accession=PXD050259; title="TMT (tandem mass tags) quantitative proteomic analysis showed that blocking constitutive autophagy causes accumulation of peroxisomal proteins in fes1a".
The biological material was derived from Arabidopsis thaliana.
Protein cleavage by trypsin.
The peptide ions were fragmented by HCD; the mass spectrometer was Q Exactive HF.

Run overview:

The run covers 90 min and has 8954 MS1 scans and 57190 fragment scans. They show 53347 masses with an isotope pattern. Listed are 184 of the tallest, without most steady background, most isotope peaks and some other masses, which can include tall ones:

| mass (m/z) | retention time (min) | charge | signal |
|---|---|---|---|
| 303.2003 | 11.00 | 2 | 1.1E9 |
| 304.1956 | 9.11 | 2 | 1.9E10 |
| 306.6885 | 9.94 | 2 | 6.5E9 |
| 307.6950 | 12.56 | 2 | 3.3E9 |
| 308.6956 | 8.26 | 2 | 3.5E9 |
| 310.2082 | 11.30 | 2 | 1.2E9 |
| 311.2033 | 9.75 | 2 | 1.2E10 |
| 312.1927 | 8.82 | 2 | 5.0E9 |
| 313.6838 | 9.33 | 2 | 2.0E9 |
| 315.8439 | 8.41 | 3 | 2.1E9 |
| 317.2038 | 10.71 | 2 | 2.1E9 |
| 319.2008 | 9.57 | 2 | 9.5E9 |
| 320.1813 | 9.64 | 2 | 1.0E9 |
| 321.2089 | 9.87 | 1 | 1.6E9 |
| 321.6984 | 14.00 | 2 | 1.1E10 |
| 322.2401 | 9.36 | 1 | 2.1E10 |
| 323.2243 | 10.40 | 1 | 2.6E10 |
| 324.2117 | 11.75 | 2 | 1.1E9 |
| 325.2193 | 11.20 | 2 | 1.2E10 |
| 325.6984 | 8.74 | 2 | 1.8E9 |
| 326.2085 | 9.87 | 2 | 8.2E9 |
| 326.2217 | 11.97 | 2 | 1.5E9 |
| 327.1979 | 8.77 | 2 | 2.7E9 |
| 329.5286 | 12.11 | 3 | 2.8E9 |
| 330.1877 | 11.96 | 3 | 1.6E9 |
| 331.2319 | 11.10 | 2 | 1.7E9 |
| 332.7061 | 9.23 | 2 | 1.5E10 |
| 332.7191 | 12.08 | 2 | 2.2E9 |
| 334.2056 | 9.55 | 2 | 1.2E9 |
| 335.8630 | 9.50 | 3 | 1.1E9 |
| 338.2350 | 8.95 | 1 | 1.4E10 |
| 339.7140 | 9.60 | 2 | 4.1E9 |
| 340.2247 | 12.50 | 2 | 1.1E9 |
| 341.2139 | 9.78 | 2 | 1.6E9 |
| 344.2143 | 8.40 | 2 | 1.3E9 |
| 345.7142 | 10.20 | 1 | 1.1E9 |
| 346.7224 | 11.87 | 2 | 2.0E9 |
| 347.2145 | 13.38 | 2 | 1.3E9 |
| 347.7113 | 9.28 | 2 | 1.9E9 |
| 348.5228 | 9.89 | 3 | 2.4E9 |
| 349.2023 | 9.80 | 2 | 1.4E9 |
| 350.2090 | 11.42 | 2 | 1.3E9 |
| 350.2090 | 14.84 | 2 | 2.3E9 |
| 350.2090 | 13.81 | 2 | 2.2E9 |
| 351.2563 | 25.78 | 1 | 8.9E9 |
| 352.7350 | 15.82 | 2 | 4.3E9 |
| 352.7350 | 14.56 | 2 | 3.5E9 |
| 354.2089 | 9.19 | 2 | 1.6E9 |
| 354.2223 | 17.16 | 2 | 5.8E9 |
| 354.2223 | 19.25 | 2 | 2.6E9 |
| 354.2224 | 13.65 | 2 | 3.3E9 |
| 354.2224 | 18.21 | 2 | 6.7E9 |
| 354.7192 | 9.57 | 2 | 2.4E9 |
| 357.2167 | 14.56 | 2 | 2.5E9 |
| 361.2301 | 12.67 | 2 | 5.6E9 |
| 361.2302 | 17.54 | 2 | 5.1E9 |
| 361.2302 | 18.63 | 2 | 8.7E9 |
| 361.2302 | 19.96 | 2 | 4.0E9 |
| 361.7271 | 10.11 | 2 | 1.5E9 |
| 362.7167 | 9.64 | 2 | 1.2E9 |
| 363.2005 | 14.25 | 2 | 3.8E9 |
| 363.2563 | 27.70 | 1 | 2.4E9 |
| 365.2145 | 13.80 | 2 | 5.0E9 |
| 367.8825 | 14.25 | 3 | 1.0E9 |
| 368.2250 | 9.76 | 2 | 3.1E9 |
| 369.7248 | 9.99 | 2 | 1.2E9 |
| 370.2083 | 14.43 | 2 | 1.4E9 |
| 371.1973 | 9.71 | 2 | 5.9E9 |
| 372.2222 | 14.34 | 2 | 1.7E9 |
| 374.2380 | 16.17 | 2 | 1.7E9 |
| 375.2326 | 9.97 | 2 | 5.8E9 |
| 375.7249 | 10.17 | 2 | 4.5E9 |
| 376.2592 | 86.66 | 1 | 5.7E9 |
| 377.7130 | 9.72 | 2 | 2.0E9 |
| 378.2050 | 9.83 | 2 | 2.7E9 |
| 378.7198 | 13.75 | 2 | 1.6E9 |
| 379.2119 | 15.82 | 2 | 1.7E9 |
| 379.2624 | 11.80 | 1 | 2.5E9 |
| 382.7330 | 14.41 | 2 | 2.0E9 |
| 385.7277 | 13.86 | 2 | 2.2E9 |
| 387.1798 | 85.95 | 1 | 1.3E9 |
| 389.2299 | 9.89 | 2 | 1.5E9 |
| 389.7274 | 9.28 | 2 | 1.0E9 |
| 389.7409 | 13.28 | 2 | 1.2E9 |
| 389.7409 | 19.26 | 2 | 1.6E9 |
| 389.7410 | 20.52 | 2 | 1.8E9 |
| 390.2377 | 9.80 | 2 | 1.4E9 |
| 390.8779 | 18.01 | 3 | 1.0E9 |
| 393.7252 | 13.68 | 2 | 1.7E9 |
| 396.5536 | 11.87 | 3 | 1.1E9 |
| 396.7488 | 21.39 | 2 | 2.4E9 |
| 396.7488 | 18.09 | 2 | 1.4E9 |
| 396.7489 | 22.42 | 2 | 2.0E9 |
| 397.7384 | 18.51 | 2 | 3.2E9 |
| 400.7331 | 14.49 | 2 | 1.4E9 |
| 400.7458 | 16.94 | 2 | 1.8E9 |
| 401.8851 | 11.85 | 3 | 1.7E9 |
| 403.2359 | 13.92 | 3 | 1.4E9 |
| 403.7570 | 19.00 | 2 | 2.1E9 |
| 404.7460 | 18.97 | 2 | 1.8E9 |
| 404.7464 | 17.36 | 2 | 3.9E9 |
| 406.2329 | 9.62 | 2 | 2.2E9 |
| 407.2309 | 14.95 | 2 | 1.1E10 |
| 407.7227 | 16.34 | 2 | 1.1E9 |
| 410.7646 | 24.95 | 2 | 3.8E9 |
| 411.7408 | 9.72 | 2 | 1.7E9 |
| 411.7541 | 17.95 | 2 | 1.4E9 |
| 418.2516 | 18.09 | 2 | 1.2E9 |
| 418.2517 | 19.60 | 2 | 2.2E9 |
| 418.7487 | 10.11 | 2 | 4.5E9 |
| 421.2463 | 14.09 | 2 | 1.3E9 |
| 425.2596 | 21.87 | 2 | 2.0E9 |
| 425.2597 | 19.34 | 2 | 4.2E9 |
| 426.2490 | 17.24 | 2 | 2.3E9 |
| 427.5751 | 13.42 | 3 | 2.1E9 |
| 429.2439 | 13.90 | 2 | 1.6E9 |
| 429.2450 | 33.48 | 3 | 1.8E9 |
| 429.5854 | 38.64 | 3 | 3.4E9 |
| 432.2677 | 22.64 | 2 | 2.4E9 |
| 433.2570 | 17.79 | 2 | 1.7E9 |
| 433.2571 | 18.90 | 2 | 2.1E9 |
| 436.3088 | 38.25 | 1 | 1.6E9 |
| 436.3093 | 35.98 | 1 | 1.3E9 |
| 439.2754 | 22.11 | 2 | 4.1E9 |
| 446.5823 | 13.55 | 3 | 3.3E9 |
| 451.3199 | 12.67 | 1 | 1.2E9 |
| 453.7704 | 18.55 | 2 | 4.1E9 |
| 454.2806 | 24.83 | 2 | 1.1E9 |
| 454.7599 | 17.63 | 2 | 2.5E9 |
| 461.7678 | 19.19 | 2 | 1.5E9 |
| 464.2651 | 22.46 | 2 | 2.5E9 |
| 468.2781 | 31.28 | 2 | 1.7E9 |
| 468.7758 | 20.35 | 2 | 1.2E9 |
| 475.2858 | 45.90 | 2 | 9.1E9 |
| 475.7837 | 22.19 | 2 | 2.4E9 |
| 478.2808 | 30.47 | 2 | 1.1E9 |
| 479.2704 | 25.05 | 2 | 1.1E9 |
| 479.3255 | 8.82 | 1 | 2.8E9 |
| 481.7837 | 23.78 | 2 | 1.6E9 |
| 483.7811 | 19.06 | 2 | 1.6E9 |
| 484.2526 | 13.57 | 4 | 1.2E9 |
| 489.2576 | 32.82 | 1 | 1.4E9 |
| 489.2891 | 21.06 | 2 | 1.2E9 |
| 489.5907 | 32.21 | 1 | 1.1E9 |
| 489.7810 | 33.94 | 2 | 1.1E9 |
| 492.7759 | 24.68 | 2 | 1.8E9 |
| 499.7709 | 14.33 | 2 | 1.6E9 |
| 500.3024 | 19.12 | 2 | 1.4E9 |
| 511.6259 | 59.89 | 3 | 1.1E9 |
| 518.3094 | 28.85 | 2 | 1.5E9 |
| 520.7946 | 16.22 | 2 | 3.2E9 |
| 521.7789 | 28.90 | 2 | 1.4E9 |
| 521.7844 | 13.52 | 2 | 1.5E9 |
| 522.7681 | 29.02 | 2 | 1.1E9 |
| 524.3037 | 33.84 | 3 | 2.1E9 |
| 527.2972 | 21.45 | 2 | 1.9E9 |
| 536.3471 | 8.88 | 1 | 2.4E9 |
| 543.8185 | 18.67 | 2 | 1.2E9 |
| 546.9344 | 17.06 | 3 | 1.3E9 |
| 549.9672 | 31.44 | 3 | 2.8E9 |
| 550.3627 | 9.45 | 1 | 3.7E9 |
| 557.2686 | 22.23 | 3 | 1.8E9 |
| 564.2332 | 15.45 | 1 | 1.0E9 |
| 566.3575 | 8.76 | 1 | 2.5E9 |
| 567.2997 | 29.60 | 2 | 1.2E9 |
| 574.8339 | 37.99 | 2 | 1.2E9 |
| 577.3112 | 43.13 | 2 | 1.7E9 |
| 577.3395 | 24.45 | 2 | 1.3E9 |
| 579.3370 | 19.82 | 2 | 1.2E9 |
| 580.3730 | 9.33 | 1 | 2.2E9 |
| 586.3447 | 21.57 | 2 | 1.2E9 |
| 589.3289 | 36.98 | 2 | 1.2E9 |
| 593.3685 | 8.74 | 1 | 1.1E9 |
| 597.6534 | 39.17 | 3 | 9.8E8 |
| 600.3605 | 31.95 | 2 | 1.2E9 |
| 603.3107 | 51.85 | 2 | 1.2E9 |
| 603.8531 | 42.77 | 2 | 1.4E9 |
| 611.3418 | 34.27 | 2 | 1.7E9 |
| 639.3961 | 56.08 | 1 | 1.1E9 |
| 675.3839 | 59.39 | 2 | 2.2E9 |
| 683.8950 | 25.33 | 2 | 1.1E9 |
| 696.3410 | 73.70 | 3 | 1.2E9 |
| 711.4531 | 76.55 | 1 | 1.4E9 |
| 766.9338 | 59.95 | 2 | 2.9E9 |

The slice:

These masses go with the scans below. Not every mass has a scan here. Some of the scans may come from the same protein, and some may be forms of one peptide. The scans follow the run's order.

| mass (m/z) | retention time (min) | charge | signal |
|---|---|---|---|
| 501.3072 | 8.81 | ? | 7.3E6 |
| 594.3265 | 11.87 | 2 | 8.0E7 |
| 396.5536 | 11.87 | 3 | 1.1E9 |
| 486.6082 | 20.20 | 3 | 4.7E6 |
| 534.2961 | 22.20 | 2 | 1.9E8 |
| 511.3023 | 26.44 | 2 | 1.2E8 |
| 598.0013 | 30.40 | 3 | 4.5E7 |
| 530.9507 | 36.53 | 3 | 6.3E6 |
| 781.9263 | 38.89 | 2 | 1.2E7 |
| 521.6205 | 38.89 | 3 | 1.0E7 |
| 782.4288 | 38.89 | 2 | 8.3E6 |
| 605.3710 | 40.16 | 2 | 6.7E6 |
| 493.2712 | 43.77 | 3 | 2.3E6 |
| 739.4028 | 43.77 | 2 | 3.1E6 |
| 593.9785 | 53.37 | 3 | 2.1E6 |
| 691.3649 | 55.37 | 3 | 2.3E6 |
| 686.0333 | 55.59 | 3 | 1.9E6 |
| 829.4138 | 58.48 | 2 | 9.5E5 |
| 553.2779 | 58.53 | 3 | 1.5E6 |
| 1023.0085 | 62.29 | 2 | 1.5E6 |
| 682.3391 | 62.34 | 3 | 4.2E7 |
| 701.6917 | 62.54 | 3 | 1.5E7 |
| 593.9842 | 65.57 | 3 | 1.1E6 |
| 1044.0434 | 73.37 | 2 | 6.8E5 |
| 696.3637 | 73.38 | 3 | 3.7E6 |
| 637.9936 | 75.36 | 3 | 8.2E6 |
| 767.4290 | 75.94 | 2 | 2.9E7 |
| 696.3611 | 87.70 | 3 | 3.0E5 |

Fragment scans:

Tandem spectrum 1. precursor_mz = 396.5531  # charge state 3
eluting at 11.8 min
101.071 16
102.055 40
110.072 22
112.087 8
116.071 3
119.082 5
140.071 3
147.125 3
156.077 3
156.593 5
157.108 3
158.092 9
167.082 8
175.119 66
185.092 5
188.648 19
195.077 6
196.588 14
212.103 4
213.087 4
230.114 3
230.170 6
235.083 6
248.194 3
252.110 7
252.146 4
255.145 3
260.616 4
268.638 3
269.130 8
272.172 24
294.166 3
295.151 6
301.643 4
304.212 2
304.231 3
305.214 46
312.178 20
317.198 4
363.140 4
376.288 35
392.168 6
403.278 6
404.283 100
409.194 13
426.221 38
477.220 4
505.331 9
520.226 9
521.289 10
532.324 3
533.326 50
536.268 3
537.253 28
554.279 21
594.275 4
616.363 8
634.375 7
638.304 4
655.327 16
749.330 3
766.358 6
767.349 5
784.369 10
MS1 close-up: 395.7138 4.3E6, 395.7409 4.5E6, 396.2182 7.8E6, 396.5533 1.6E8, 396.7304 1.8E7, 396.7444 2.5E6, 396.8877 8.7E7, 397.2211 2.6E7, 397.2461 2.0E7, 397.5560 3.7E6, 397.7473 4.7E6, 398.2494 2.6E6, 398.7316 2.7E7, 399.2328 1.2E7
Possible sequences:
#1 (+304.21)-VETQNHR (99%)
Fragment matches: Q immonium at 101.07, E immonium at 102.06, H immonium at 110.07, R-NH3 immonium at 112.09, y2^2 at 156.59, y1-H2O at 157.11, y1-NH3 at 158.09, y1 at 175.12, int TQ-H2O at 212.10, int TQ at 230.11, int NH at 252.11, y4-NH3^2 at 269.13, y2-H2O at 294.17, y2-NH3 at 295.15, tag ion at 305.21, y2 at 312.18, a1 at 376.29, b1 at 404.28, y3-NH3 at 409.19, y3 at 426.22, a2 at 505.33, b2 at 533.33, y4-H2O at 536.27, y4-NH3 at 537.25, y4 at 554.28, b3-H2O at 616.36, b3 at 634.38, y5-NH3 at 638.30, y5 at 655.33, y6-H2O at 766.36, y6-NH3 at 767.35, y6 at 784.37

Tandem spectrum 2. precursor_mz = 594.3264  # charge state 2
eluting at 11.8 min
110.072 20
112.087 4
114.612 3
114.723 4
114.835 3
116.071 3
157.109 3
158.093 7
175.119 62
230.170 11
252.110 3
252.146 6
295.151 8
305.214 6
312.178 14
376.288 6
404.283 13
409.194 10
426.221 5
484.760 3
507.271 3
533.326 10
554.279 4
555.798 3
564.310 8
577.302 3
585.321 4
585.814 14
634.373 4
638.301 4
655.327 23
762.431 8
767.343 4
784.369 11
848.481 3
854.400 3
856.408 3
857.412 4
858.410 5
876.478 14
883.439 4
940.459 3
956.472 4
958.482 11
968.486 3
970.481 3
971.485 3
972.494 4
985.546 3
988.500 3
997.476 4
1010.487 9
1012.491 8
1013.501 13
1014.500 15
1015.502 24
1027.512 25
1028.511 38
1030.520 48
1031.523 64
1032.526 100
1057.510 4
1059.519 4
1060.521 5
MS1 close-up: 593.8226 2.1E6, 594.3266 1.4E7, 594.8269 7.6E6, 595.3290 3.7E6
The same neutral mass as scan 1, at another charge and at about the same time. The peaks in common include scan 1's b2, b3, y1, y2, y3, y4, y5 and y6.
Possible sequences:
#1 (+304.21)-VETQNHR (99%)
Fragment matches: H immonium at 110.07, R-NH3 immonium at 112.09, y1-H2O at 157.11, y1-NH3 at 158.09, y1 at 175.12, y2-NH3 at 295.15, tag ion at 305.21, y2 at 312.18, a1 at 376.29, b1 at 404.28, y3-NH3 at 409.19, y3 at 426.22, b6^2 at 507.27, b2 at 533.33, y4 at 554.28, parent-H2O^2 at 585.32, parent-NH3^2 at 585.81, b3 at 634.37, y5-NH3 at 638.30, y5 at 655.33, b4 at 762.43, y6-NH3 at 767.34, y6 at 784.37, a5 at 848.48, b5 at 876.48

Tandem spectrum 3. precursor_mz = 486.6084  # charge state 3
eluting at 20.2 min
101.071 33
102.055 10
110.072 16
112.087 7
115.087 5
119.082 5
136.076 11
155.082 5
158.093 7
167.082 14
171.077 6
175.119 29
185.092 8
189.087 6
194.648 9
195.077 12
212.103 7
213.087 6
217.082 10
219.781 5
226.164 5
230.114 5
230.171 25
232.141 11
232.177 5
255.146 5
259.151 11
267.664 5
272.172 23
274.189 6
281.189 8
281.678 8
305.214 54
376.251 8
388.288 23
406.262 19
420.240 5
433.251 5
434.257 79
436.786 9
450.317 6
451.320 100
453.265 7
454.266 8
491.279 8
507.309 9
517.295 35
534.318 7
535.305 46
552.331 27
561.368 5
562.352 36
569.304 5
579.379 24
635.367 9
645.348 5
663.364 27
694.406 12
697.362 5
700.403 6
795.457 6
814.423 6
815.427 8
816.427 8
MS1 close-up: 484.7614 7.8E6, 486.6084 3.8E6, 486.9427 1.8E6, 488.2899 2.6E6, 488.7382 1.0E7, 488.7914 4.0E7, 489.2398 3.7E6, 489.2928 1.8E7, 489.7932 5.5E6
Possible sequences:
#1 (+304.21)-ETQTDQK(+304.21) (90%)
Fragment matches: Q immonium at 101.07, E immonium at 102.06, int TD-CO at 189.09, int TQ-H2O at 212.10, int TD at 217.08, y1^2 at 226.16, int TQ at 230.11, y2-NH3^2 at 281.68, tag ion at 305.21, a1 at 406.26, b1 at 434.26, y1 at 451.32, a2 at 507.31, b2-H2O at 517.30, b2 at 535.31, y2-H2O at 561.37, y2-NH3 at 562.35, y2 at 579.38, a3 at 635.37, b3-H2O at 645.35, b3 at 663.36, y3 at 694.41, y4 at 795.46

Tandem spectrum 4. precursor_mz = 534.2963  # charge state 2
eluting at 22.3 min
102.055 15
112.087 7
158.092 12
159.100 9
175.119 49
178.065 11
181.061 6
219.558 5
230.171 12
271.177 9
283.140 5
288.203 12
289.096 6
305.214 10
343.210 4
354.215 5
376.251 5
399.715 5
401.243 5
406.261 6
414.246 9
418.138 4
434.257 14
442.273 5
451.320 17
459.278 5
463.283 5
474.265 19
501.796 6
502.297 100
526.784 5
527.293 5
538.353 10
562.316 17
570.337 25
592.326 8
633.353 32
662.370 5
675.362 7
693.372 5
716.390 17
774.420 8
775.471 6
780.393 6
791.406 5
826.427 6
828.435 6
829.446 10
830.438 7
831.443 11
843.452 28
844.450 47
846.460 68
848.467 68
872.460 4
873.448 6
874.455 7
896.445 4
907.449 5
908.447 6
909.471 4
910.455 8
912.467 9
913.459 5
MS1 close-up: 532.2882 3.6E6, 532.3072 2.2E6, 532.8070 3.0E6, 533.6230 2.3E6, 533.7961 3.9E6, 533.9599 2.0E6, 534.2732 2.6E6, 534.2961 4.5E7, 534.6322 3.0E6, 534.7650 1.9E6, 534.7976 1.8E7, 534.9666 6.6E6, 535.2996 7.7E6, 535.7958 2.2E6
Possible sequences:
#1 (+304.21)-EGAAM(+15.99)IR (98%)
Fragment matches: E immonium at 102.06, R-NH3 immonium at 112.09, y1-NH3 at 158.09, y1 at 175.12, y2-NH3 at 271.18, y2 at 288.20, tag ion at 305.21, a1 at 406.26, b1 at 434.26, a2 at 463.28, parent-CH4SO^2 at 502.30, b3 at 562.32, y6-CH4SO at 570.34, b4 at 633.35, b5-CH4SO at 716.39, b5 at 780.39

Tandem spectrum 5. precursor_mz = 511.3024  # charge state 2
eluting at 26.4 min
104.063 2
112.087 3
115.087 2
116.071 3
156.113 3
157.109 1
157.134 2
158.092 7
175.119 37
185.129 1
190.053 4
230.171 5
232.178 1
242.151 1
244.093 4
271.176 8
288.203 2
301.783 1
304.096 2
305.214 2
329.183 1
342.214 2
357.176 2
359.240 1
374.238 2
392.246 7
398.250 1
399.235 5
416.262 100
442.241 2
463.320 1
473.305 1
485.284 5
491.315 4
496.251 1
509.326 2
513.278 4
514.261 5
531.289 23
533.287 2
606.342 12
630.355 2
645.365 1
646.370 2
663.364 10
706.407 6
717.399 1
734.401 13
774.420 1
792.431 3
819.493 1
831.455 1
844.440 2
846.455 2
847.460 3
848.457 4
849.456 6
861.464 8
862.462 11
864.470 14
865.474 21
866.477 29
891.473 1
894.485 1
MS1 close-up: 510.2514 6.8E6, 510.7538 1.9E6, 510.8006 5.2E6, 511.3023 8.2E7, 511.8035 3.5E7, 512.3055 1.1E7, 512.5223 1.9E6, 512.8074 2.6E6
Possible sequences:
#1 (+304.21)-SVN(+0.98)GAIR (99%)
Fragment matches: R-NH3 immonium at 112.09, y1-H2O at 157.11, int AI-CO at 157.13, y1-NH3 at 158.09, y1 at 175.12, int AI at 185.13, int GAI at 242.15, int N(+0.98)GA at 244.09, y2-NH3 at 271.18, y2 at 288.20, tag ion at 305.21, y3-NH3 at 342.21, int N(+0.98)GAI at 357.18, y3 at 359.24, b1 at 392.25, y4-H2O at 398.25, y4-NH3 at 399.24, y4 at 416.26, a2 at 463.32, b2-H2O at 473.31, b2 at 491.32, y5-NH3 at 514.26, y5 at 531.29, b3 at 606.34, y6 at 630.36, b4 at 663.36, a5 at 706.41, b5 at 734.40

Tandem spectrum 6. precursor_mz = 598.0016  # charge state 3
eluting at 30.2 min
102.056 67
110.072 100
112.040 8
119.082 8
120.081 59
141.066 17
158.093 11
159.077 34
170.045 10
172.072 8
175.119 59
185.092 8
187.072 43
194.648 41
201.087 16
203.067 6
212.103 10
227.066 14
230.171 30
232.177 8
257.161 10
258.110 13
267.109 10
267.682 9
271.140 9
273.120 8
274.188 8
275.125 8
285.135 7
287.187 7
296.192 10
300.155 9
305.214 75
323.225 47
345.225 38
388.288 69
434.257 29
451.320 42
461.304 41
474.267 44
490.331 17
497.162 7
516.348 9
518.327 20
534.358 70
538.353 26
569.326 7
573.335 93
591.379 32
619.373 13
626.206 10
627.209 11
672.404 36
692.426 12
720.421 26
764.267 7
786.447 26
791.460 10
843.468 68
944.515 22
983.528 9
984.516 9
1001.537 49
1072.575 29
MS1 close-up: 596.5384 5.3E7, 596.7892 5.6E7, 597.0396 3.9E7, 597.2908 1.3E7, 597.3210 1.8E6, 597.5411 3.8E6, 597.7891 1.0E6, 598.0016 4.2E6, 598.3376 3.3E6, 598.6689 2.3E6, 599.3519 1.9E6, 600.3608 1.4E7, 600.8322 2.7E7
Possible sequences:
#1 TK(+304.21)GEAGTGNVVEAVR (99%)
Fragment matches: E immonium at 102.06, int GT-H2O at 141.07, y1-NH3 at 158.09, int GT at 159.08, int GN at 172.07, y1 at 175.12, int GE at 187.07, int EA at 201.09, y2-NH3 at 257.16, int GEA at 258.11, b2^2 at 267.68, int GNV at 271.14, int TGN at 273.12, y2 at 274.19, b3-H2O^2 at 287.19, b3^2 at 296.19, int VEA at 300.16, tag ion at 305.21, y3 at 345.23, y4 at 474.27, int K(+304.21)G at 490.33, b2-H2O at 516.35, b2 at 534.36, y5 at 573.34, b3 at 591.38, int K(+304.21)GE at 619.37, y6 at 672.40, a4 at 692.43, b4 at 720.42, y7 at 786.45, b5 at 791.46, y8 at 843.47, y9 at 944.52, y10-H2O at 983.53, y10-NH3 at 984.52, y10 at 1001.54, y11 at 1072.58

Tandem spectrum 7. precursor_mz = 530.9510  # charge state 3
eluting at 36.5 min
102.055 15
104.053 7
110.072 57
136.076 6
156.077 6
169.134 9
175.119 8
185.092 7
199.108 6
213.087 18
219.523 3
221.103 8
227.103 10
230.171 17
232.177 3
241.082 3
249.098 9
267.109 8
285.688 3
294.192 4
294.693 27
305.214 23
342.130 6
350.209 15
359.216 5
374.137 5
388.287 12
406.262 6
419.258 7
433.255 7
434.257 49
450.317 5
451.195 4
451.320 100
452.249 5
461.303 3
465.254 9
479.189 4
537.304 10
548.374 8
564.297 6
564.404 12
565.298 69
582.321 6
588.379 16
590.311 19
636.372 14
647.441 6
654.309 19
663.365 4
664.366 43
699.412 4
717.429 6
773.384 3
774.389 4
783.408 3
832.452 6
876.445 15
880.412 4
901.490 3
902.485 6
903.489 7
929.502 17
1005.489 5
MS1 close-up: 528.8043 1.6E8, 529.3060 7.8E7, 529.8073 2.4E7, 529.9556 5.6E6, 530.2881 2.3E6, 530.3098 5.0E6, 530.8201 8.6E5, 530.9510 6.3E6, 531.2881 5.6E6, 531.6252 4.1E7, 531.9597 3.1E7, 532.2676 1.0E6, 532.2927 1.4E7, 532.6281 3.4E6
Possible sequences:
#1 (+304.21)-M(+15.99)SDPEM(+15.99)IK(+304.21) (99%)
Fragment matches: E immonium at 102.06, M immonium at 104.05, tag ion at 305.21, y1 at 451.32, b1 at 452.25, y2 at 564.40, b3-CH4SO at 590.31, y3-CH4SO at 647.44, b3 at 654.31, b5 at 880.41

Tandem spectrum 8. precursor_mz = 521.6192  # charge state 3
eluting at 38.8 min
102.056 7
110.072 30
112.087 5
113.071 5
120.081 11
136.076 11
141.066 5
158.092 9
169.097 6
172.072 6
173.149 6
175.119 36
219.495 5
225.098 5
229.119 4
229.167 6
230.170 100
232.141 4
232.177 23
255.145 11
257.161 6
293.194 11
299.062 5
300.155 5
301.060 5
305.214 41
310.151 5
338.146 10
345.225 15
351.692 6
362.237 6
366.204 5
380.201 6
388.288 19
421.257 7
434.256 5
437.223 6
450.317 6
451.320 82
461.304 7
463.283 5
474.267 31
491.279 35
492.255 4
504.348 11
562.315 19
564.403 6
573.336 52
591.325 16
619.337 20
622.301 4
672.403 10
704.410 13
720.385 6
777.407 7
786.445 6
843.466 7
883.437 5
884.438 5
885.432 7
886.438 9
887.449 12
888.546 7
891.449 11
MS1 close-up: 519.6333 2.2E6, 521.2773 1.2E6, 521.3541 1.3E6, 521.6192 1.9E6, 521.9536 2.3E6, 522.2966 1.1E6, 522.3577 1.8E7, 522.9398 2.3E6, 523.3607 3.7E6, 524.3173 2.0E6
Relative to scan 6, this peptide measures about 229.15 Da lighter. The peaks in common include that scan's y1, y3, y4, y5, y6, y7 and y8. Shifted by that mass: that scan's b3 to 362.24 (b1 here), b4 to 491.28 (b2 here), b5 to 562.32 (b3 here).
Possible sequences:
#1 (+304.21)-GEAGTGNVVEAVR (99%)
Fragment matches: E immonium at 102.06, R-NH3 immonium at 112.09, y1-NH3 at 158.09, y1 at 175.12, y2-NH3 at 257.16, int VEA at 300.16, tag ion at 305.21, y3 at 345.23, b1 at 362.24, a2 at 463.28, y4 at 474.27, b2 at 491.28, b3 at 562.32, y5 at 573.34, b4 at 619.34, y6 at 672.40, b5 at 720.39, b6 at 777.41, y7 at 786.45, y8 at 843.47, b7 at 891.45

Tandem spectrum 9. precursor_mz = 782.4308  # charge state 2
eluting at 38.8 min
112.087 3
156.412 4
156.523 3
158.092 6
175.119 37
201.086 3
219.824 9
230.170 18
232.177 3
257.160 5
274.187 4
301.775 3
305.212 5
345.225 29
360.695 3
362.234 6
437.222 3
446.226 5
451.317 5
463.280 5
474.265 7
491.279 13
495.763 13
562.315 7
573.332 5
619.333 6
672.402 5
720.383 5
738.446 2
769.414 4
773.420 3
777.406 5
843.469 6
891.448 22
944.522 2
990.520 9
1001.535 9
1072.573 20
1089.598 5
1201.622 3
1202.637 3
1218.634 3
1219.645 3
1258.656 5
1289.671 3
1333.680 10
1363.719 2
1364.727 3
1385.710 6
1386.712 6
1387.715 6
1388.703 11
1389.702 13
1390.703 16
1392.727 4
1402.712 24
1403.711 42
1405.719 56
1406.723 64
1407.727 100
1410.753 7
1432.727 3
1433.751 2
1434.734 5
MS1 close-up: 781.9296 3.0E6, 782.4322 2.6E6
Possible sequences:
#1 (+304.21)-GEAGTGNVVEAVR with an M+1 precursor (99%)
Fragment matches: R-NH3 immonium at 112.09, y1-NH3 at 158.09, y1 at 175.12, y2-NH3 at 257.16, y2 at 274.19, tag ion at 305.21, y3 at 345.23, b1 at 362.23, a2 at 463.28, y4 at 474.27, b2 at 491.28, b3 at 562.32, y5 at 573.33, b4 at 619.33, y6 at 672.40, b5 at 720.38, y7-NH3 at 769.41, parent-NH3^2 at 773.42, b6 at 777.41, y8 at 843.47, b7 at 891.45, y9 at 944.52, b8 at 990.52, y10 at 1001.54, y11 at 1072.57, b9 at 1089.60, y12 at 1201.62, b10 at 1218.63, b10 M+1 at 1219.65, b11 at 1289.67

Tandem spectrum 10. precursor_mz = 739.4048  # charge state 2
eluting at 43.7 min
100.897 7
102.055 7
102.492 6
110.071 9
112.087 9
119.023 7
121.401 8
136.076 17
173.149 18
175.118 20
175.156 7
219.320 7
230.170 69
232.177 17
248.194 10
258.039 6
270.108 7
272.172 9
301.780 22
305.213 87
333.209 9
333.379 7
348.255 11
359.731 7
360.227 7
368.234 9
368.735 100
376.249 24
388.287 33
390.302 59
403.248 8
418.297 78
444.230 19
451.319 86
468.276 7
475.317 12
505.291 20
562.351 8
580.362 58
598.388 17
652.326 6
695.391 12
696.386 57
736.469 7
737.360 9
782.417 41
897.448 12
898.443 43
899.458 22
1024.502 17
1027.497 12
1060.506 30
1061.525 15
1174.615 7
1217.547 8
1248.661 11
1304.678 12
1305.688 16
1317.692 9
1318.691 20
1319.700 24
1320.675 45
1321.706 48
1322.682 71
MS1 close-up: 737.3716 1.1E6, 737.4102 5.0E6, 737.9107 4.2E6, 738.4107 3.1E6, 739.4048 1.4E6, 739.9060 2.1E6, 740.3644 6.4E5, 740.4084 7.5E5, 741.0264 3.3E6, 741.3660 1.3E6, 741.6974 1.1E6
Possible sequences:
#1 (+304.21)-IYDSDEK(+304.21) (99%)
Fragment matches: E immonium at 102.06, Y immonium at 136.08, tag ion at 305.21, a1 at 390.30, b1 at 418.30, y1 at 451.32, y2-H2O at 562.35, y2 at 580.36, y3 at 695.39, b3 at 696.39, y4 at 782.42, y5 at 897.45, b5 at 898.44, b6 at 1027.50, y6 at 1060.51

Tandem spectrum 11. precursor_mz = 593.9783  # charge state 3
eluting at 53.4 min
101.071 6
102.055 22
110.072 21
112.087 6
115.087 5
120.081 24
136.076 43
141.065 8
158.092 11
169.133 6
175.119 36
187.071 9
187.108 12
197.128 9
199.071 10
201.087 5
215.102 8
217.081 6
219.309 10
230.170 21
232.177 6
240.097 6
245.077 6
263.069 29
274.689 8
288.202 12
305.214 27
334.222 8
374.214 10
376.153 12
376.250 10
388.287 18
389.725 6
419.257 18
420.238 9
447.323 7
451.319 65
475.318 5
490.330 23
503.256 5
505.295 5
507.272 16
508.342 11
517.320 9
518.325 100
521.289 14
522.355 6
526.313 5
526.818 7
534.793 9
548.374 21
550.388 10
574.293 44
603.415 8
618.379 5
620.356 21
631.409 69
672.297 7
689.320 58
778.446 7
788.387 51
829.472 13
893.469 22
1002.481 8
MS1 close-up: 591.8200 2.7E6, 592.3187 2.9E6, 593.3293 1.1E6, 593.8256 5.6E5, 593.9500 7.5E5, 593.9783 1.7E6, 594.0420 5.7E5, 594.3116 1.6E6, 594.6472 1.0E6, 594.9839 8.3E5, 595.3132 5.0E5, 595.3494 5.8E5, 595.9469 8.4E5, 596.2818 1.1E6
Possible sequences:
#1 (+304.21)-GGVIM(+15.99)DVVN(+0.98)AEQAR (99%)
Fragment matches: Q immonium at 101.07, E immonium at 102.06, R-NH3 immonium at 112.09, y1-NH3 at 158.09, y1 at 175.12, int N(+0.98)A at 187.07, int DV-CO at 187.11, int AE at 201.09, int DV at 215.10, int M(+15.99)D at 263.07, tag ion at 305.21, y3 at 374.21, int IM(+15.99)D at 376.15, b2 at 419.26, a3 at 490.33, y4 at 503.26, b3 at 518.33, y5 at 574.29, a4 at 603.42, b4 at 631.41, y6-NH3 at 672.30, y6 at 689.32, b5 at 778.45, y7 at 788.39, b6-CH4SO at 829.47, b6 at 893.47, y9 at 1002.48

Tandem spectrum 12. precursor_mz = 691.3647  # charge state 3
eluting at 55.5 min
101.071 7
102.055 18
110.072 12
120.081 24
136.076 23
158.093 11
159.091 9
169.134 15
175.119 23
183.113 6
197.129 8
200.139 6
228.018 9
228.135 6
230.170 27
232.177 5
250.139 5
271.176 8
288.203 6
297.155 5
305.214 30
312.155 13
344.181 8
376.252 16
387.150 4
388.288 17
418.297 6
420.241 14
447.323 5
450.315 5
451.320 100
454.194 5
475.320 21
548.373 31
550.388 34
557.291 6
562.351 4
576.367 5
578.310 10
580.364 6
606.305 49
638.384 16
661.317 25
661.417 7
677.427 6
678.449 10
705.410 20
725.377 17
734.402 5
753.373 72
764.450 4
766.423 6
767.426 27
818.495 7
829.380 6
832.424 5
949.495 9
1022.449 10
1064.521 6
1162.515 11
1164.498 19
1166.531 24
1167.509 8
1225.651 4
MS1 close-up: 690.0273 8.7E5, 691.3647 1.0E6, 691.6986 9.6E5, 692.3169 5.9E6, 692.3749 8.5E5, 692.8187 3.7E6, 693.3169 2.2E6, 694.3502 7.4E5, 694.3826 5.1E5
Possible sequences:
#1 (+304.21)-DGEFPVDGN(+0.98)GTQVK(+304.21) (90%)
Fragment matches: Q immonium at 101.07, E immonium at 102.06, F immonium at 120.08, tag ion at 305.21, int PVD at 312.16, int VDGN(+0.98) at 387.15, b1 at 420.24, y1 at 451.32, y2 at 550.39, a3 at 578.31, b3 at 606.31, y3-NH3 at 661.42, y3 at 678.45, y11-NH3^2 at 725.38, b4 at 753.37, b6 at 949.50, b7 at 1064.52

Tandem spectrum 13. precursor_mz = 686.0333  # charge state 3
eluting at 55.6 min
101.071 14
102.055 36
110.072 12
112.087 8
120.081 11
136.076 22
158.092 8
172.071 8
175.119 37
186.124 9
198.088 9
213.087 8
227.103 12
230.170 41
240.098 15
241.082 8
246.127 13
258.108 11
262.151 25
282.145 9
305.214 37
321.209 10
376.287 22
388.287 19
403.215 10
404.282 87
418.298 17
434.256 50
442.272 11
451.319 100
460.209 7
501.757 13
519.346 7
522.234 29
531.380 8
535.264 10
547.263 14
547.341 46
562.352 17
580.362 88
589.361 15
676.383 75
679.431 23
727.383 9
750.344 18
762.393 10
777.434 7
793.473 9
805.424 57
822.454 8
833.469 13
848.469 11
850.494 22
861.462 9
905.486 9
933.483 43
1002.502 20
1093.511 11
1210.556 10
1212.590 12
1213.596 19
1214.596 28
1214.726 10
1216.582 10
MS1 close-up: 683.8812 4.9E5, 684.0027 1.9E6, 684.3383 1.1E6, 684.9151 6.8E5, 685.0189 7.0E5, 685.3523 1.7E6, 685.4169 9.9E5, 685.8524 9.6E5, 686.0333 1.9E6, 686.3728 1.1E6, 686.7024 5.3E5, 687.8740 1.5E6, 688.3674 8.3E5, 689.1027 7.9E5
Possible sequences:
#1 (+304.21)-EIEEQC(+57.02)LGNVEK(+304.21) (99%)
Fragment matches: Q immonium at 101.07, E immonium at 102.06, int GN at 172.07, int EQ-H2O at 240.10, int EQ at 258.11, tag ion at 305.21, b1 at 434.26, y1 at 451.32, a2 at 519.35, b2 at 547.34, y2-H2O at 562.35, y2 at 580.36, b3 at 676.38, y3 at 679.43, a4 at 777.43, y4 at 793.47, b4 at 805.42, y5-NH3 at 833.47, y5 at 850.49, a5 at 905.49, b5 at 933.48, b6 at 1093.51

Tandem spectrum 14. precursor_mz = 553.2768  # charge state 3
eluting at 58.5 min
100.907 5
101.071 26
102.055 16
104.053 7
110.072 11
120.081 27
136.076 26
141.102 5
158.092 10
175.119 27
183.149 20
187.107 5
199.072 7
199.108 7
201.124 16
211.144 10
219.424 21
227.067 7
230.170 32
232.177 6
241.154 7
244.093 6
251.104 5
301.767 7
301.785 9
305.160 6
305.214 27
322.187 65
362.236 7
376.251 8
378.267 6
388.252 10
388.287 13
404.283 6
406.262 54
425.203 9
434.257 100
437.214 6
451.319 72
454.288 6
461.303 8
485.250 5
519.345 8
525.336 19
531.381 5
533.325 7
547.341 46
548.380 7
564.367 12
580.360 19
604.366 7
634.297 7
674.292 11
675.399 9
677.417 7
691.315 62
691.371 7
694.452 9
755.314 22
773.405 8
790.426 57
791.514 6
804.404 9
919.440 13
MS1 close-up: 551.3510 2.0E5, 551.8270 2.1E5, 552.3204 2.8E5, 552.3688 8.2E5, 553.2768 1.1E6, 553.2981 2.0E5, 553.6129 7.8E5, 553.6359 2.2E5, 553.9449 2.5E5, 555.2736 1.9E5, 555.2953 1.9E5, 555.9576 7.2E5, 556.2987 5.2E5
Possible sequences:
#1 (+304.21)-ELQDIGNM(+15.99)DFR (95%)
Fragment matches: Q immonium at 101.07, E immonium at 102.06, M immonium at 104.05, F immonium at 120.08, y1-NH3 at 158.09, y1 at 175.12, int QD at 244.09, y2-NH3 at 305.16, tag ion at 305.21, y2 at 322.19, a1 at 406.26, b1 at 434.26, y3 at 437.21, a2 at 519.35, b2 at 547.34, y5-CH4SO at 634.30, b3 at 675.40, y6-CH4SO at 691.32, y6 at 755.31, b4-NH3 at 773.41, b4 at 790.43, y7-CH4SO at 804.40

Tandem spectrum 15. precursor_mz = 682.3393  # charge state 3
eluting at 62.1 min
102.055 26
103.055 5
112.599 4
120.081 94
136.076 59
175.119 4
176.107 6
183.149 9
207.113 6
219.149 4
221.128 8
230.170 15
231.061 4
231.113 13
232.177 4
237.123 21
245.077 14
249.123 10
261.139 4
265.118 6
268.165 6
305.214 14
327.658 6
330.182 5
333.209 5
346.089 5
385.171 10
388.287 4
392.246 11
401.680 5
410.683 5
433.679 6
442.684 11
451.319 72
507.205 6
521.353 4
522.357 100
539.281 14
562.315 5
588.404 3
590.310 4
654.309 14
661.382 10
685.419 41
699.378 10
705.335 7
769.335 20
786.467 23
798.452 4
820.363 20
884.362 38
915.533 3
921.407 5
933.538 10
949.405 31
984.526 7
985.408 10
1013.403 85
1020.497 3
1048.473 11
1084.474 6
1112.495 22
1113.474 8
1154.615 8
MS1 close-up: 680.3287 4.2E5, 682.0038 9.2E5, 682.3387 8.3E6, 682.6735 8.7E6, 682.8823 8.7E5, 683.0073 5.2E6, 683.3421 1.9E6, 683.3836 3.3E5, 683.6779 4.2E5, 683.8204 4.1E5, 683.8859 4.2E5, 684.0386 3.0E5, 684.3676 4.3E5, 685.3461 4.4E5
Possible sequences:
#1 (+304.21)-SM(+15.99)DDDEVFTYAK(+304.21) (99%)
Fragment matches: E immonium at 102.06, F immonium at 120.08, Y immonium at 136.08, int FT-CO at 221.13, int DD at 231.06, int FT-H2O at 231.11, int TY-CO at 237.12, int DE at 245.08, int FT at 249.12, int TY at 265.12, tag ion at 305.21, int DDD at 346.09, b1 at 392.25, y1 at 451.32, y2 at 522.36, b2 at 539.28, b3-CH4SO at 590.31, b3 at 654.31, y3 at 685.42, b4-CH4SO at 705.34, b4 at 769.34, y4 at 786.47, b5-CH4SO at 820.36, b5 at 884.36, y5-H2O at 915.53, y5 at 933.54, b6-CH4SO at 949.41, a6 at 985.41, b6 at 1013.40, b7-CH4SO at 1048.47

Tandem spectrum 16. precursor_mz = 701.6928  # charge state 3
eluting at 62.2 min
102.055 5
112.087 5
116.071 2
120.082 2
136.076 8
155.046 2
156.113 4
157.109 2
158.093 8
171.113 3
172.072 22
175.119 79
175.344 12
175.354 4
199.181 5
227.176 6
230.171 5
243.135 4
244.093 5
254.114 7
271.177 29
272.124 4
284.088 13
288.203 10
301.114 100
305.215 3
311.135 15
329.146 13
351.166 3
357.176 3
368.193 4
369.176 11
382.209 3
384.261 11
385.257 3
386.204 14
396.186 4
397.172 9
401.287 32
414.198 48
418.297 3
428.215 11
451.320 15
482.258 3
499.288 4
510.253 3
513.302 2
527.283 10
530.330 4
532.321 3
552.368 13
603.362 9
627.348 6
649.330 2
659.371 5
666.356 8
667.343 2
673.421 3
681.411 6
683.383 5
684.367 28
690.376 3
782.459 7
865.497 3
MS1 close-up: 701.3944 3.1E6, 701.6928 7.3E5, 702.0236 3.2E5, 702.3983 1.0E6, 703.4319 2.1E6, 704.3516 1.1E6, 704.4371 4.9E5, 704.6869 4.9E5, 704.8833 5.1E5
Possible sequences:
#1 (+42.01)-AGTGVVAVYGEGAM(+15.99)TETK(+304.21) (90%)
Fragment matches: E immonium at 102.06, Y immonium at 136.08, b3-H2O at 254.11, b3 at 272.12, tag ion at 305.22, b4-H2O at 311.14, b4 at 329.15, b5 at 428.22, y1 at 451.32, a6 at 499.29, b6 at 527.28, y2 at 552.37, y3 at 681.41, y4 at 782.46, y5-CH4SO at 865.50

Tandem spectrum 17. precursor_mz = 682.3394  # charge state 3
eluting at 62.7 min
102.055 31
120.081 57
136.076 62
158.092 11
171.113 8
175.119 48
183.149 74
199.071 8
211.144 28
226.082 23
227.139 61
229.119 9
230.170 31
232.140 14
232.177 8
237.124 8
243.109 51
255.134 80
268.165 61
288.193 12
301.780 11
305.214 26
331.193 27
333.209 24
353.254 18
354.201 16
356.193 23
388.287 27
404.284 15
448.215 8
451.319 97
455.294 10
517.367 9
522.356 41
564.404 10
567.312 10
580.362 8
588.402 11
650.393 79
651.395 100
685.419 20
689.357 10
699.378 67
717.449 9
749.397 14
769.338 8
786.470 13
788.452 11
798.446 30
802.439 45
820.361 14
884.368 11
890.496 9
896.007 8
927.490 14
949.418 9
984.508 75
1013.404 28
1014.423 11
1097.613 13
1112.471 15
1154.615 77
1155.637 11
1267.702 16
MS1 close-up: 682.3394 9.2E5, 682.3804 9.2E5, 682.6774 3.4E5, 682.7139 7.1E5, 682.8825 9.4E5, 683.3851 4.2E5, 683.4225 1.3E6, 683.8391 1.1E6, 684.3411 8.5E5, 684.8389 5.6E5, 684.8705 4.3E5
Same precursor as scan 15. The peaks in common include scan 15's b4, b5, b6, y1, y2, y3 and y4.
Possible sequences:
#1 (+304.21)-SM(+15.99)DDDEVFTYAK(+304.21) (99%)
Fragment matches: E immonium at 102.06, F immonium at 120.08, Y immonium at 136.08, tag ion at 305.21, y1 at 451.32, y2 at 522.36, y3 at 685.42, b4 at 769.34, y4 at 786.47, b5-CH4SO at 820.36, b5 at 884.37, b6 at 1013.40, b7 at 1112.47

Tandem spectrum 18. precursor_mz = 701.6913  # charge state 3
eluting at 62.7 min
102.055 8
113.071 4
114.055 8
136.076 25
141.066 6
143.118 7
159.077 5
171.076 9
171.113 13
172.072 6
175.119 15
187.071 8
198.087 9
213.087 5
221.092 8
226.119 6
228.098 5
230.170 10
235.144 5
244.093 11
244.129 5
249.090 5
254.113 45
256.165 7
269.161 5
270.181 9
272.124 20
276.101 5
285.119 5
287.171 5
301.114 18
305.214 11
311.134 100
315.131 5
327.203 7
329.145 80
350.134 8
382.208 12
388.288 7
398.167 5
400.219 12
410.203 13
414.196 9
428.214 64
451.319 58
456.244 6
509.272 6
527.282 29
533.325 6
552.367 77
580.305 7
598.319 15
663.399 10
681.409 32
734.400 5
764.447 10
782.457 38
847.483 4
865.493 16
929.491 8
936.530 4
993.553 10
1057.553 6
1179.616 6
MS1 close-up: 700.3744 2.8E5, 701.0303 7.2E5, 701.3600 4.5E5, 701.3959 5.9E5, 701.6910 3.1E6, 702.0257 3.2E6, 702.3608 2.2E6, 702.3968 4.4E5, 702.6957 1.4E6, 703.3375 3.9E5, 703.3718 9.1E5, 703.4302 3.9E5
Same precursor as scan 16. The peaks in common include scan 16's b3, b4, b5, b6, y1, y2, y3 and y4.
Possible sequences:
#1 (+42.01)-AGTGVVAVYGEGAM(+15.99)TETK(+304.21) (99%)
Fragment matches: E immonium at 102.06, b1 at 114.06, Y immonium at 136.08, int GT-H2O at 141.07, int VA-CO at 143.12, int GT at 159.08, b2 at 171.08, int VA at 171.11, int GE at 187.07, int YG at 221.09, int GEG at 244.09, a3 at 244.13, int M(+15.99)T at 249.09, b3-H2O at 254.11, int GVV at 256.17, int VVA at 270.18, b3 at 272.12, int GAM(+15.99) at 276.10, tag ion at 305.21, b4-H2O at 311.13, int GEGA at 315.13, int GVVA at 327.20, b4 at 329.15, int YGE at 350.13, a5 at 400.22, b5-H2O at 410.20, b5 at 428.21, y1 at 451.32, y5-H2O^2 at 456.24, b6-H2O at 509.27, b6 at 527.28, y2 at 552.37, b7-H2O at 580.31, b7 at 598.32, y3-H2O at 663.40, y3 at 681.41, y4-H2O at 764.45, y4 at 782.46, y5-CH4SO at 865.49, y5 at 929.49, y6-CH4SO at 936.53, y7-CH4SO at 993.55, y7 at 1057.55, y9-CH4SO at 1179.62

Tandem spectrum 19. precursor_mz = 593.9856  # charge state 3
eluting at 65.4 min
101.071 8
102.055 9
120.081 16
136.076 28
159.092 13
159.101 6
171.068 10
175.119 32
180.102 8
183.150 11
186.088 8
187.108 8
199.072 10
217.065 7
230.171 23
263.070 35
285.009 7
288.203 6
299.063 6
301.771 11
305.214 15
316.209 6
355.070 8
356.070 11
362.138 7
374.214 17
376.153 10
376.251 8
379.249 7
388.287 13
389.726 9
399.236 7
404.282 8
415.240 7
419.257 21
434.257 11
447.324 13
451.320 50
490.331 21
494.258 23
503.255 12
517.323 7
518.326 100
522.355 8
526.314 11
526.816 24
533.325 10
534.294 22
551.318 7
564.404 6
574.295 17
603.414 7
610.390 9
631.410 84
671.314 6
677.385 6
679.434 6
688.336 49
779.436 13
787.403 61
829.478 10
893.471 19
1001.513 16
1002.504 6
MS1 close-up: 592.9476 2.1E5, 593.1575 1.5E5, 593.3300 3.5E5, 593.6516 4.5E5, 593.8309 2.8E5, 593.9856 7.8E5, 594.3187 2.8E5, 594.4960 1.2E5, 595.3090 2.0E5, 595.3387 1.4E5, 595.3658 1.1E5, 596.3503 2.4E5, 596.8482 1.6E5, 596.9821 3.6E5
Possible sequences:
#1 (+304.21)-GGVIM(+15.99)DVVNAEQAR with an M+1 precursor (99%)
Fragment matches: Q immonium at 101.07, E immonium at 102.06, y1 at 175.12, int NA at 186.09, int M(+15.99)D at 263.07, tag ion at 305.21, int M(+15.99)DV at 362.14, y3 at 374.21, int IM(+15.99)D at 376.15, b2 at 419.26, a3 at 490.33, y4 at 503.26, b3 at 518.33, y5 at 574.30, a4 at 603.41, b4 at 631.41, y6-NH3 at 671.31, y6 at 688.34, y7 at 787.40, b6-CH4SO at 829.48, b6 at 893.47

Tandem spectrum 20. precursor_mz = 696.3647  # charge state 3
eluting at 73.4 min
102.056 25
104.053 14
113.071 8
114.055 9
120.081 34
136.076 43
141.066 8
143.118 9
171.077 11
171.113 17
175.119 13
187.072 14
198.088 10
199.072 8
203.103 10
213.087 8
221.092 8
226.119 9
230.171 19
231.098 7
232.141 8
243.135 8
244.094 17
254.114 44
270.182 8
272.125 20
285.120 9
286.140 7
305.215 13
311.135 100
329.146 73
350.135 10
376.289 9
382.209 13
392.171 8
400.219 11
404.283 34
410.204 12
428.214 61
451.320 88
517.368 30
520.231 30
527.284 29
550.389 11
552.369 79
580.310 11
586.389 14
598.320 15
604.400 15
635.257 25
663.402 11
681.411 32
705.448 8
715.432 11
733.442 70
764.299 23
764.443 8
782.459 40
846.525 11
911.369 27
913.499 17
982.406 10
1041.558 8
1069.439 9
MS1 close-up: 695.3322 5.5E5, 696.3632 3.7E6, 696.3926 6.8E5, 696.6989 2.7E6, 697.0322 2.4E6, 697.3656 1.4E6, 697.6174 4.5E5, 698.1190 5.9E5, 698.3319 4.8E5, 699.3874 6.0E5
Relative to scan 18, this peptide measures about 15.98 Da lighter. The peaks in common include scan 18's b4, b5, b6, b7, y1, y2, y3 and y4. Moved by the same mass: that scan's y5 to 913.50, y7 to 1041.56.
Possible sequences:
#1 (+42.01)-AGTGVVAVYGEGAMTETK(+304.21) (90%)
Fragment matches: E immonium at 102.06, M immonium at 104.05, b1 at 114.06, Y immonium at 136.08, int VA-CO at 143.12, b2 at 171.08, int VA at 171.11, int GE at 187.07, int TE-CO at 203.10, int TE-H2O at 213.09, int YG at 221.09, int TE at 231.10, int GEG at 244.09, b3-H2O at 254.11, int VVA at 270.18, b3 at 272.13, tag ion at 305.22, b4-H2O at 311.14, b4 at 329.15, int YGE at 350.14, a5 at 400.22, b5-H2O at 410.20, b5 at 428.21, y1 at 451.32, b6 at 527.28, y2 at 552.37, b7-H2O at 580.31, b7 at 598.32, y3-H2O at 663.40, y3 at 681.41, y4-H2O at 764.44, y4 at 782.46, y5 at 913.50, y7 at 1041.56
Looks chimeric with: (+304.21)-VISELGDSAFEDQC(+57.02)GR (3+), giving y1 at 175.12, y2 at 232.14, y3 at 392.17, b2 at 517.37, y4 at 520.23, b3 at 604.40, y5 at 635.26, b4 at 733.44, y6 at 764.30, b5 at 846.53, y7 at 911.37, y8 at 982.41, y9 at 1069.44

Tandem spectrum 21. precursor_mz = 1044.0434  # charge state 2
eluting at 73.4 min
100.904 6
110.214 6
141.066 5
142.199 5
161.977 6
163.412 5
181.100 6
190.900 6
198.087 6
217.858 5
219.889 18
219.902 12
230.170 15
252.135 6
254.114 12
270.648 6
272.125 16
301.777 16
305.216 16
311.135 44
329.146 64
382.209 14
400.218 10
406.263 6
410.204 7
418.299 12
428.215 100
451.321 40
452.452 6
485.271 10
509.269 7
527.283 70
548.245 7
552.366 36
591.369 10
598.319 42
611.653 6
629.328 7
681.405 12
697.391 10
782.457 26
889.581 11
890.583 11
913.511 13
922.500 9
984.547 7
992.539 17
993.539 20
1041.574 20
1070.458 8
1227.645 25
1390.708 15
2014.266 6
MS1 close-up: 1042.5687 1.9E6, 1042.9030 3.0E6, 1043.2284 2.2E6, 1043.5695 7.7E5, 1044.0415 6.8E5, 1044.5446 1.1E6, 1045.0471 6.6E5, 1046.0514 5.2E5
The same neutral mass as scan 20, in a different charge state and at about the same time. The peaks in common include scan 20's b6, b7, y1, y2, y3, y4, y5 and y7.
Possible sequences:
#1 (+42.01)-AGTGVVAVYGEGAMTETK(+304.21) (90%)
Fragment matches: b3-H2O at 254.11, b3 at 272.13, tag ion at 305.22, b4-H2O at 311.14, b4 at 329.15, a5 at 400.22, b5-H2O at 410.20, b5 at 428.22, y1 at 451.32, b6-H2O at 509.27, b6 at 527.28, y2 at 552.37, b7 at 598.32, y3 at 681.41, b8 at 697.39, y4 at 782.46, y5 at 913.51, y6 at 984.55, y7 at 1041.57, y9 at 1227.65, y10 at 1390.71

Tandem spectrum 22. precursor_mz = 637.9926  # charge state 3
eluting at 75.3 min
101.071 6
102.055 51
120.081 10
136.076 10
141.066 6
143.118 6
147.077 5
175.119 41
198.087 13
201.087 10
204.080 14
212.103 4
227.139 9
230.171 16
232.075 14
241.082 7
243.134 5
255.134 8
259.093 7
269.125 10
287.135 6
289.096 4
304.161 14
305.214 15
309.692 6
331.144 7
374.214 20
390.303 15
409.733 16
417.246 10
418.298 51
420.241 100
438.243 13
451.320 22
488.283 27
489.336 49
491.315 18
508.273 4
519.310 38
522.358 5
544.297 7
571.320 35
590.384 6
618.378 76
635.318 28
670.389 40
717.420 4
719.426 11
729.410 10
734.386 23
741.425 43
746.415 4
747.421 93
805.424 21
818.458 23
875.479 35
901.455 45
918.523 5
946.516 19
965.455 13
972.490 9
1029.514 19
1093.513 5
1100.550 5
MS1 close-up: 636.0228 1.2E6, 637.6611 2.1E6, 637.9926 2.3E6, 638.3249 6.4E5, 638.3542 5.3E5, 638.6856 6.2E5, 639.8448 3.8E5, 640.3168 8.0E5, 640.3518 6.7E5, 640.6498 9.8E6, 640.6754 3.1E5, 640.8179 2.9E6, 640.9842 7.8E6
Possible sequences:
#1 (+304.21)-IAEEAGAC(+57.02)AVM(+15.99)ALER with an M+1 precursor (99%)
Fragment matches: E immonium at 102.06, y1 at 175.12, int AE at 201.09, int AC(+57.02)-CO at 204.08, int AC(+57.02) at 232.08, int EE-H2O at 241.08, int LE at 243.13, int EE at 259.09, y2-NH3 at 287.14, int GAC(+57.02) at 289.10, y2 at 304.16, tag ion at 305.21, int C(+57.02)AV at 331.14, a1 at 390.30, y3 at 417.25, b1 at 418.30, y4 at 488.28, b2 at 489.34, y5-CH4SO at 571.32, a3 at 590.38, b3 at 618.38, y5 at 635.32, y6-CH4SO at 670.39, a4 at 719.43, b4-H2O at 729.41, y6 at 734.39, y7-CH4SO at 741.43, b4 at 747.42, y7 at 805.42, b5 at 818.46, b6 at 875.48, y8-CH4SO at 901.46, a7 at 918.52, b7 at 946.52, y8 at 965.46, y9-CH4SO at 972.49, y10-CH4SO at 1029.51, y10 at 1093.51, y11-CH4SO at 1100.55

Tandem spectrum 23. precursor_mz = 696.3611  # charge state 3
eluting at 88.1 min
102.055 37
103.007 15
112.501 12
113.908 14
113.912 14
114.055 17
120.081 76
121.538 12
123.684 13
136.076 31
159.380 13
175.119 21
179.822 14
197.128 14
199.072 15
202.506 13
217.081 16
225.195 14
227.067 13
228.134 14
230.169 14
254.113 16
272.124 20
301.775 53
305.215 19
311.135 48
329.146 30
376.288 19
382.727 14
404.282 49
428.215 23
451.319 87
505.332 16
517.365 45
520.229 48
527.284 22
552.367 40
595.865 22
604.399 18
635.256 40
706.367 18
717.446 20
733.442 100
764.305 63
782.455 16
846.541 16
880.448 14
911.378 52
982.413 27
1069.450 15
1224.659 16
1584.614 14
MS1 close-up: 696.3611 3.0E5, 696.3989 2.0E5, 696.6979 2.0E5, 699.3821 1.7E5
Same neutral mass as scan 21, at another charge, but 15 min later. Shared peaks include scan 21's b3, b4, b5, b6, y1, y2 and y4.
Possible sequences:
#1 (+42.01)-AGTGVVAVYGEGAMTETK(+304.21) (90%)
Fragment matches: E immonium at 102.06, b1 at 114.06, Y immonium at 136.08, b3-H2O at 254.11, b3 at 272.12, tag ion at 305.22, b4-H2O at 311.14, b4 at 329.15, y4-H2O^2 at 382.73, b5 at 428.22, y1 at 451.32, b6 at 527.28, y2 at 552.37, y4 at 782.46

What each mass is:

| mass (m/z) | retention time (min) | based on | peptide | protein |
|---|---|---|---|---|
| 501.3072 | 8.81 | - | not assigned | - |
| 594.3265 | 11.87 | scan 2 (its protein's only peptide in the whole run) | (+304.21)-VETQNHR | PAE1 (or a close relative) (rests on one peptide) |
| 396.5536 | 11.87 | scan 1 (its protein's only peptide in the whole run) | (+304.21)-VETQNHR | PAE1 (or a close relative) (rests on one peptide) |
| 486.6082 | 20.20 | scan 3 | (+304.21)-ETQTDQK(+304.21) | At1g06900 |
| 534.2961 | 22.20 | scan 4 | (+304.21)-EGAAM(+15.99)IR | PDX11 (or a close relative) |
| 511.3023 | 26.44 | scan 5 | (+304.21)-SVN(+0.98)GAIR | PDX11 |
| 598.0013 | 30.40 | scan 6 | TK(+304.21)GEAGTGNVVEAVR | PDX11 |
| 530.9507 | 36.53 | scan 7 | (+304.21)-M(+15.99)SDPEM(+15.99)IK(+304.21) | PDX11 |
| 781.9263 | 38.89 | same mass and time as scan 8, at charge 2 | (+304.21)-GEAGTGNVVEAVR | PDX11 |
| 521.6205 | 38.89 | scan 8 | (+304.21)-GEAGTGNVVEAVR | PDX11 |
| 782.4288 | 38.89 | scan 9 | (+304.21)-GEAGTGNVVEAVR with an M+1 precursor | PDX11 |
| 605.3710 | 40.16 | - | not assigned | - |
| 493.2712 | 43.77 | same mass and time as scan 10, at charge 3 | (+304.21)-IYDSDEK(+304.21) | At1g06900 |
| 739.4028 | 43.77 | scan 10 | (+304.21)-IYDSDEK(+304.21) | At1g06900 |
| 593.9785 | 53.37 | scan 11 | (+304.21)-GGVIM(+15.99)DVVN(+0.98)AEQAR | PDX11 (or a close relative) |
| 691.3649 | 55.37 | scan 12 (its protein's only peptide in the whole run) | (+304.21)-DGEFPVDGN(+0.98)GTQVK(+304.21) | Pinin/SDK/MemA protein domain-containing protein (A0A654E9Y9) (rests on one peptide) |
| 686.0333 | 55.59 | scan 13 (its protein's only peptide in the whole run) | (+304.21)-EIEEQC(+57.02)LGNVEK(+304.21) | Pinin/SDK/MemA protein domain-containing protein (A0A654E9Y9) (rests on one peptide) |
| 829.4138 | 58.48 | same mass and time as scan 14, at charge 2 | (+304.21)-ELQDIGNM(+15.99)DFR | At1g06900 |
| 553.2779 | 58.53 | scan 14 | (+304.21)-ELQDIGNM(+15.99)DFR | At1g06900 |
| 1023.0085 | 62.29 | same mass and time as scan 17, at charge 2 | (+304.21)-SM(+15.99)DDDEVFTYAK(+304.21) | PDX11 |
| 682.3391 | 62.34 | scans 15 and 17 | (+304.21)-SM(+15.99)DDDEVFTYAK(+304.21) | PDX11 |
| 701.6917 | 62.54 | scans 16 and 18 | (+42.01)-AGTGVVAVYGEGAM(+15.99)TETK(+304.21) | PDX11 (or a close relative) |
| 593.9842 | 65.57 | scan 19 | (+304.21)-GGVIM(+15.99)DVVNAEQAR with an M+1 precursor | PDX11 (or a close relative) |
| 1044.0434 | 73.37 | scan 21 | (+42.01)-AGTGVVAVYGEGAMTETK(+304.21) | PDX11 (or a close relative) |
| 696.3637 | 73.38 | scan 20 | (+42.01)-AGTGVVAVYGEGAMTETK(+304.21) | PDX11 (or a close relative) |
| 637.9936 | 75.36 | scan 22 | (+304.21)-IAEEAGAC(+57.02)AVM(+15.99)ALER with an M+1 precursor | PDX11 (or a close relative) |
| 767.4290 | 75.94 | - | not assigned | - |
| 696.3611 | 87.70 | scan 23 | (+42.01)-AGTGVVAVYGEGAMTETK(+304.21) | PDX11 (or a close relative) |

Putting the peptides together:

- Scans 3, 10 and 14: 3 peptides of Nardilysin-like (At1g06900, F4HNU6). These scans cover residues 436-446, 721-727 and 996-1002 of its 1024 residues.
- Scans 4, 5, 6, 7, 8, 9, 11, 15, 16, 17, 18, 19, 20, 21, 22 and 23: 9 peptides of Pyridoxal 5'-phosphate synthase subunit PDX1.1 (PDX11, O80448). These scans cover residues 2-19, 36-64, 78-85, 158-179, 183-189 and 193-204 of its 309 residues. 4 of the peptides could also come from a close relative.
- Scans 12 and 13: 2 peptides of Pinin/SDK/MemA protein domain-containing protein (At1g15200, A0A654E9Y9). These scans cover residues 89-102 and 355-366 of its 470 residues.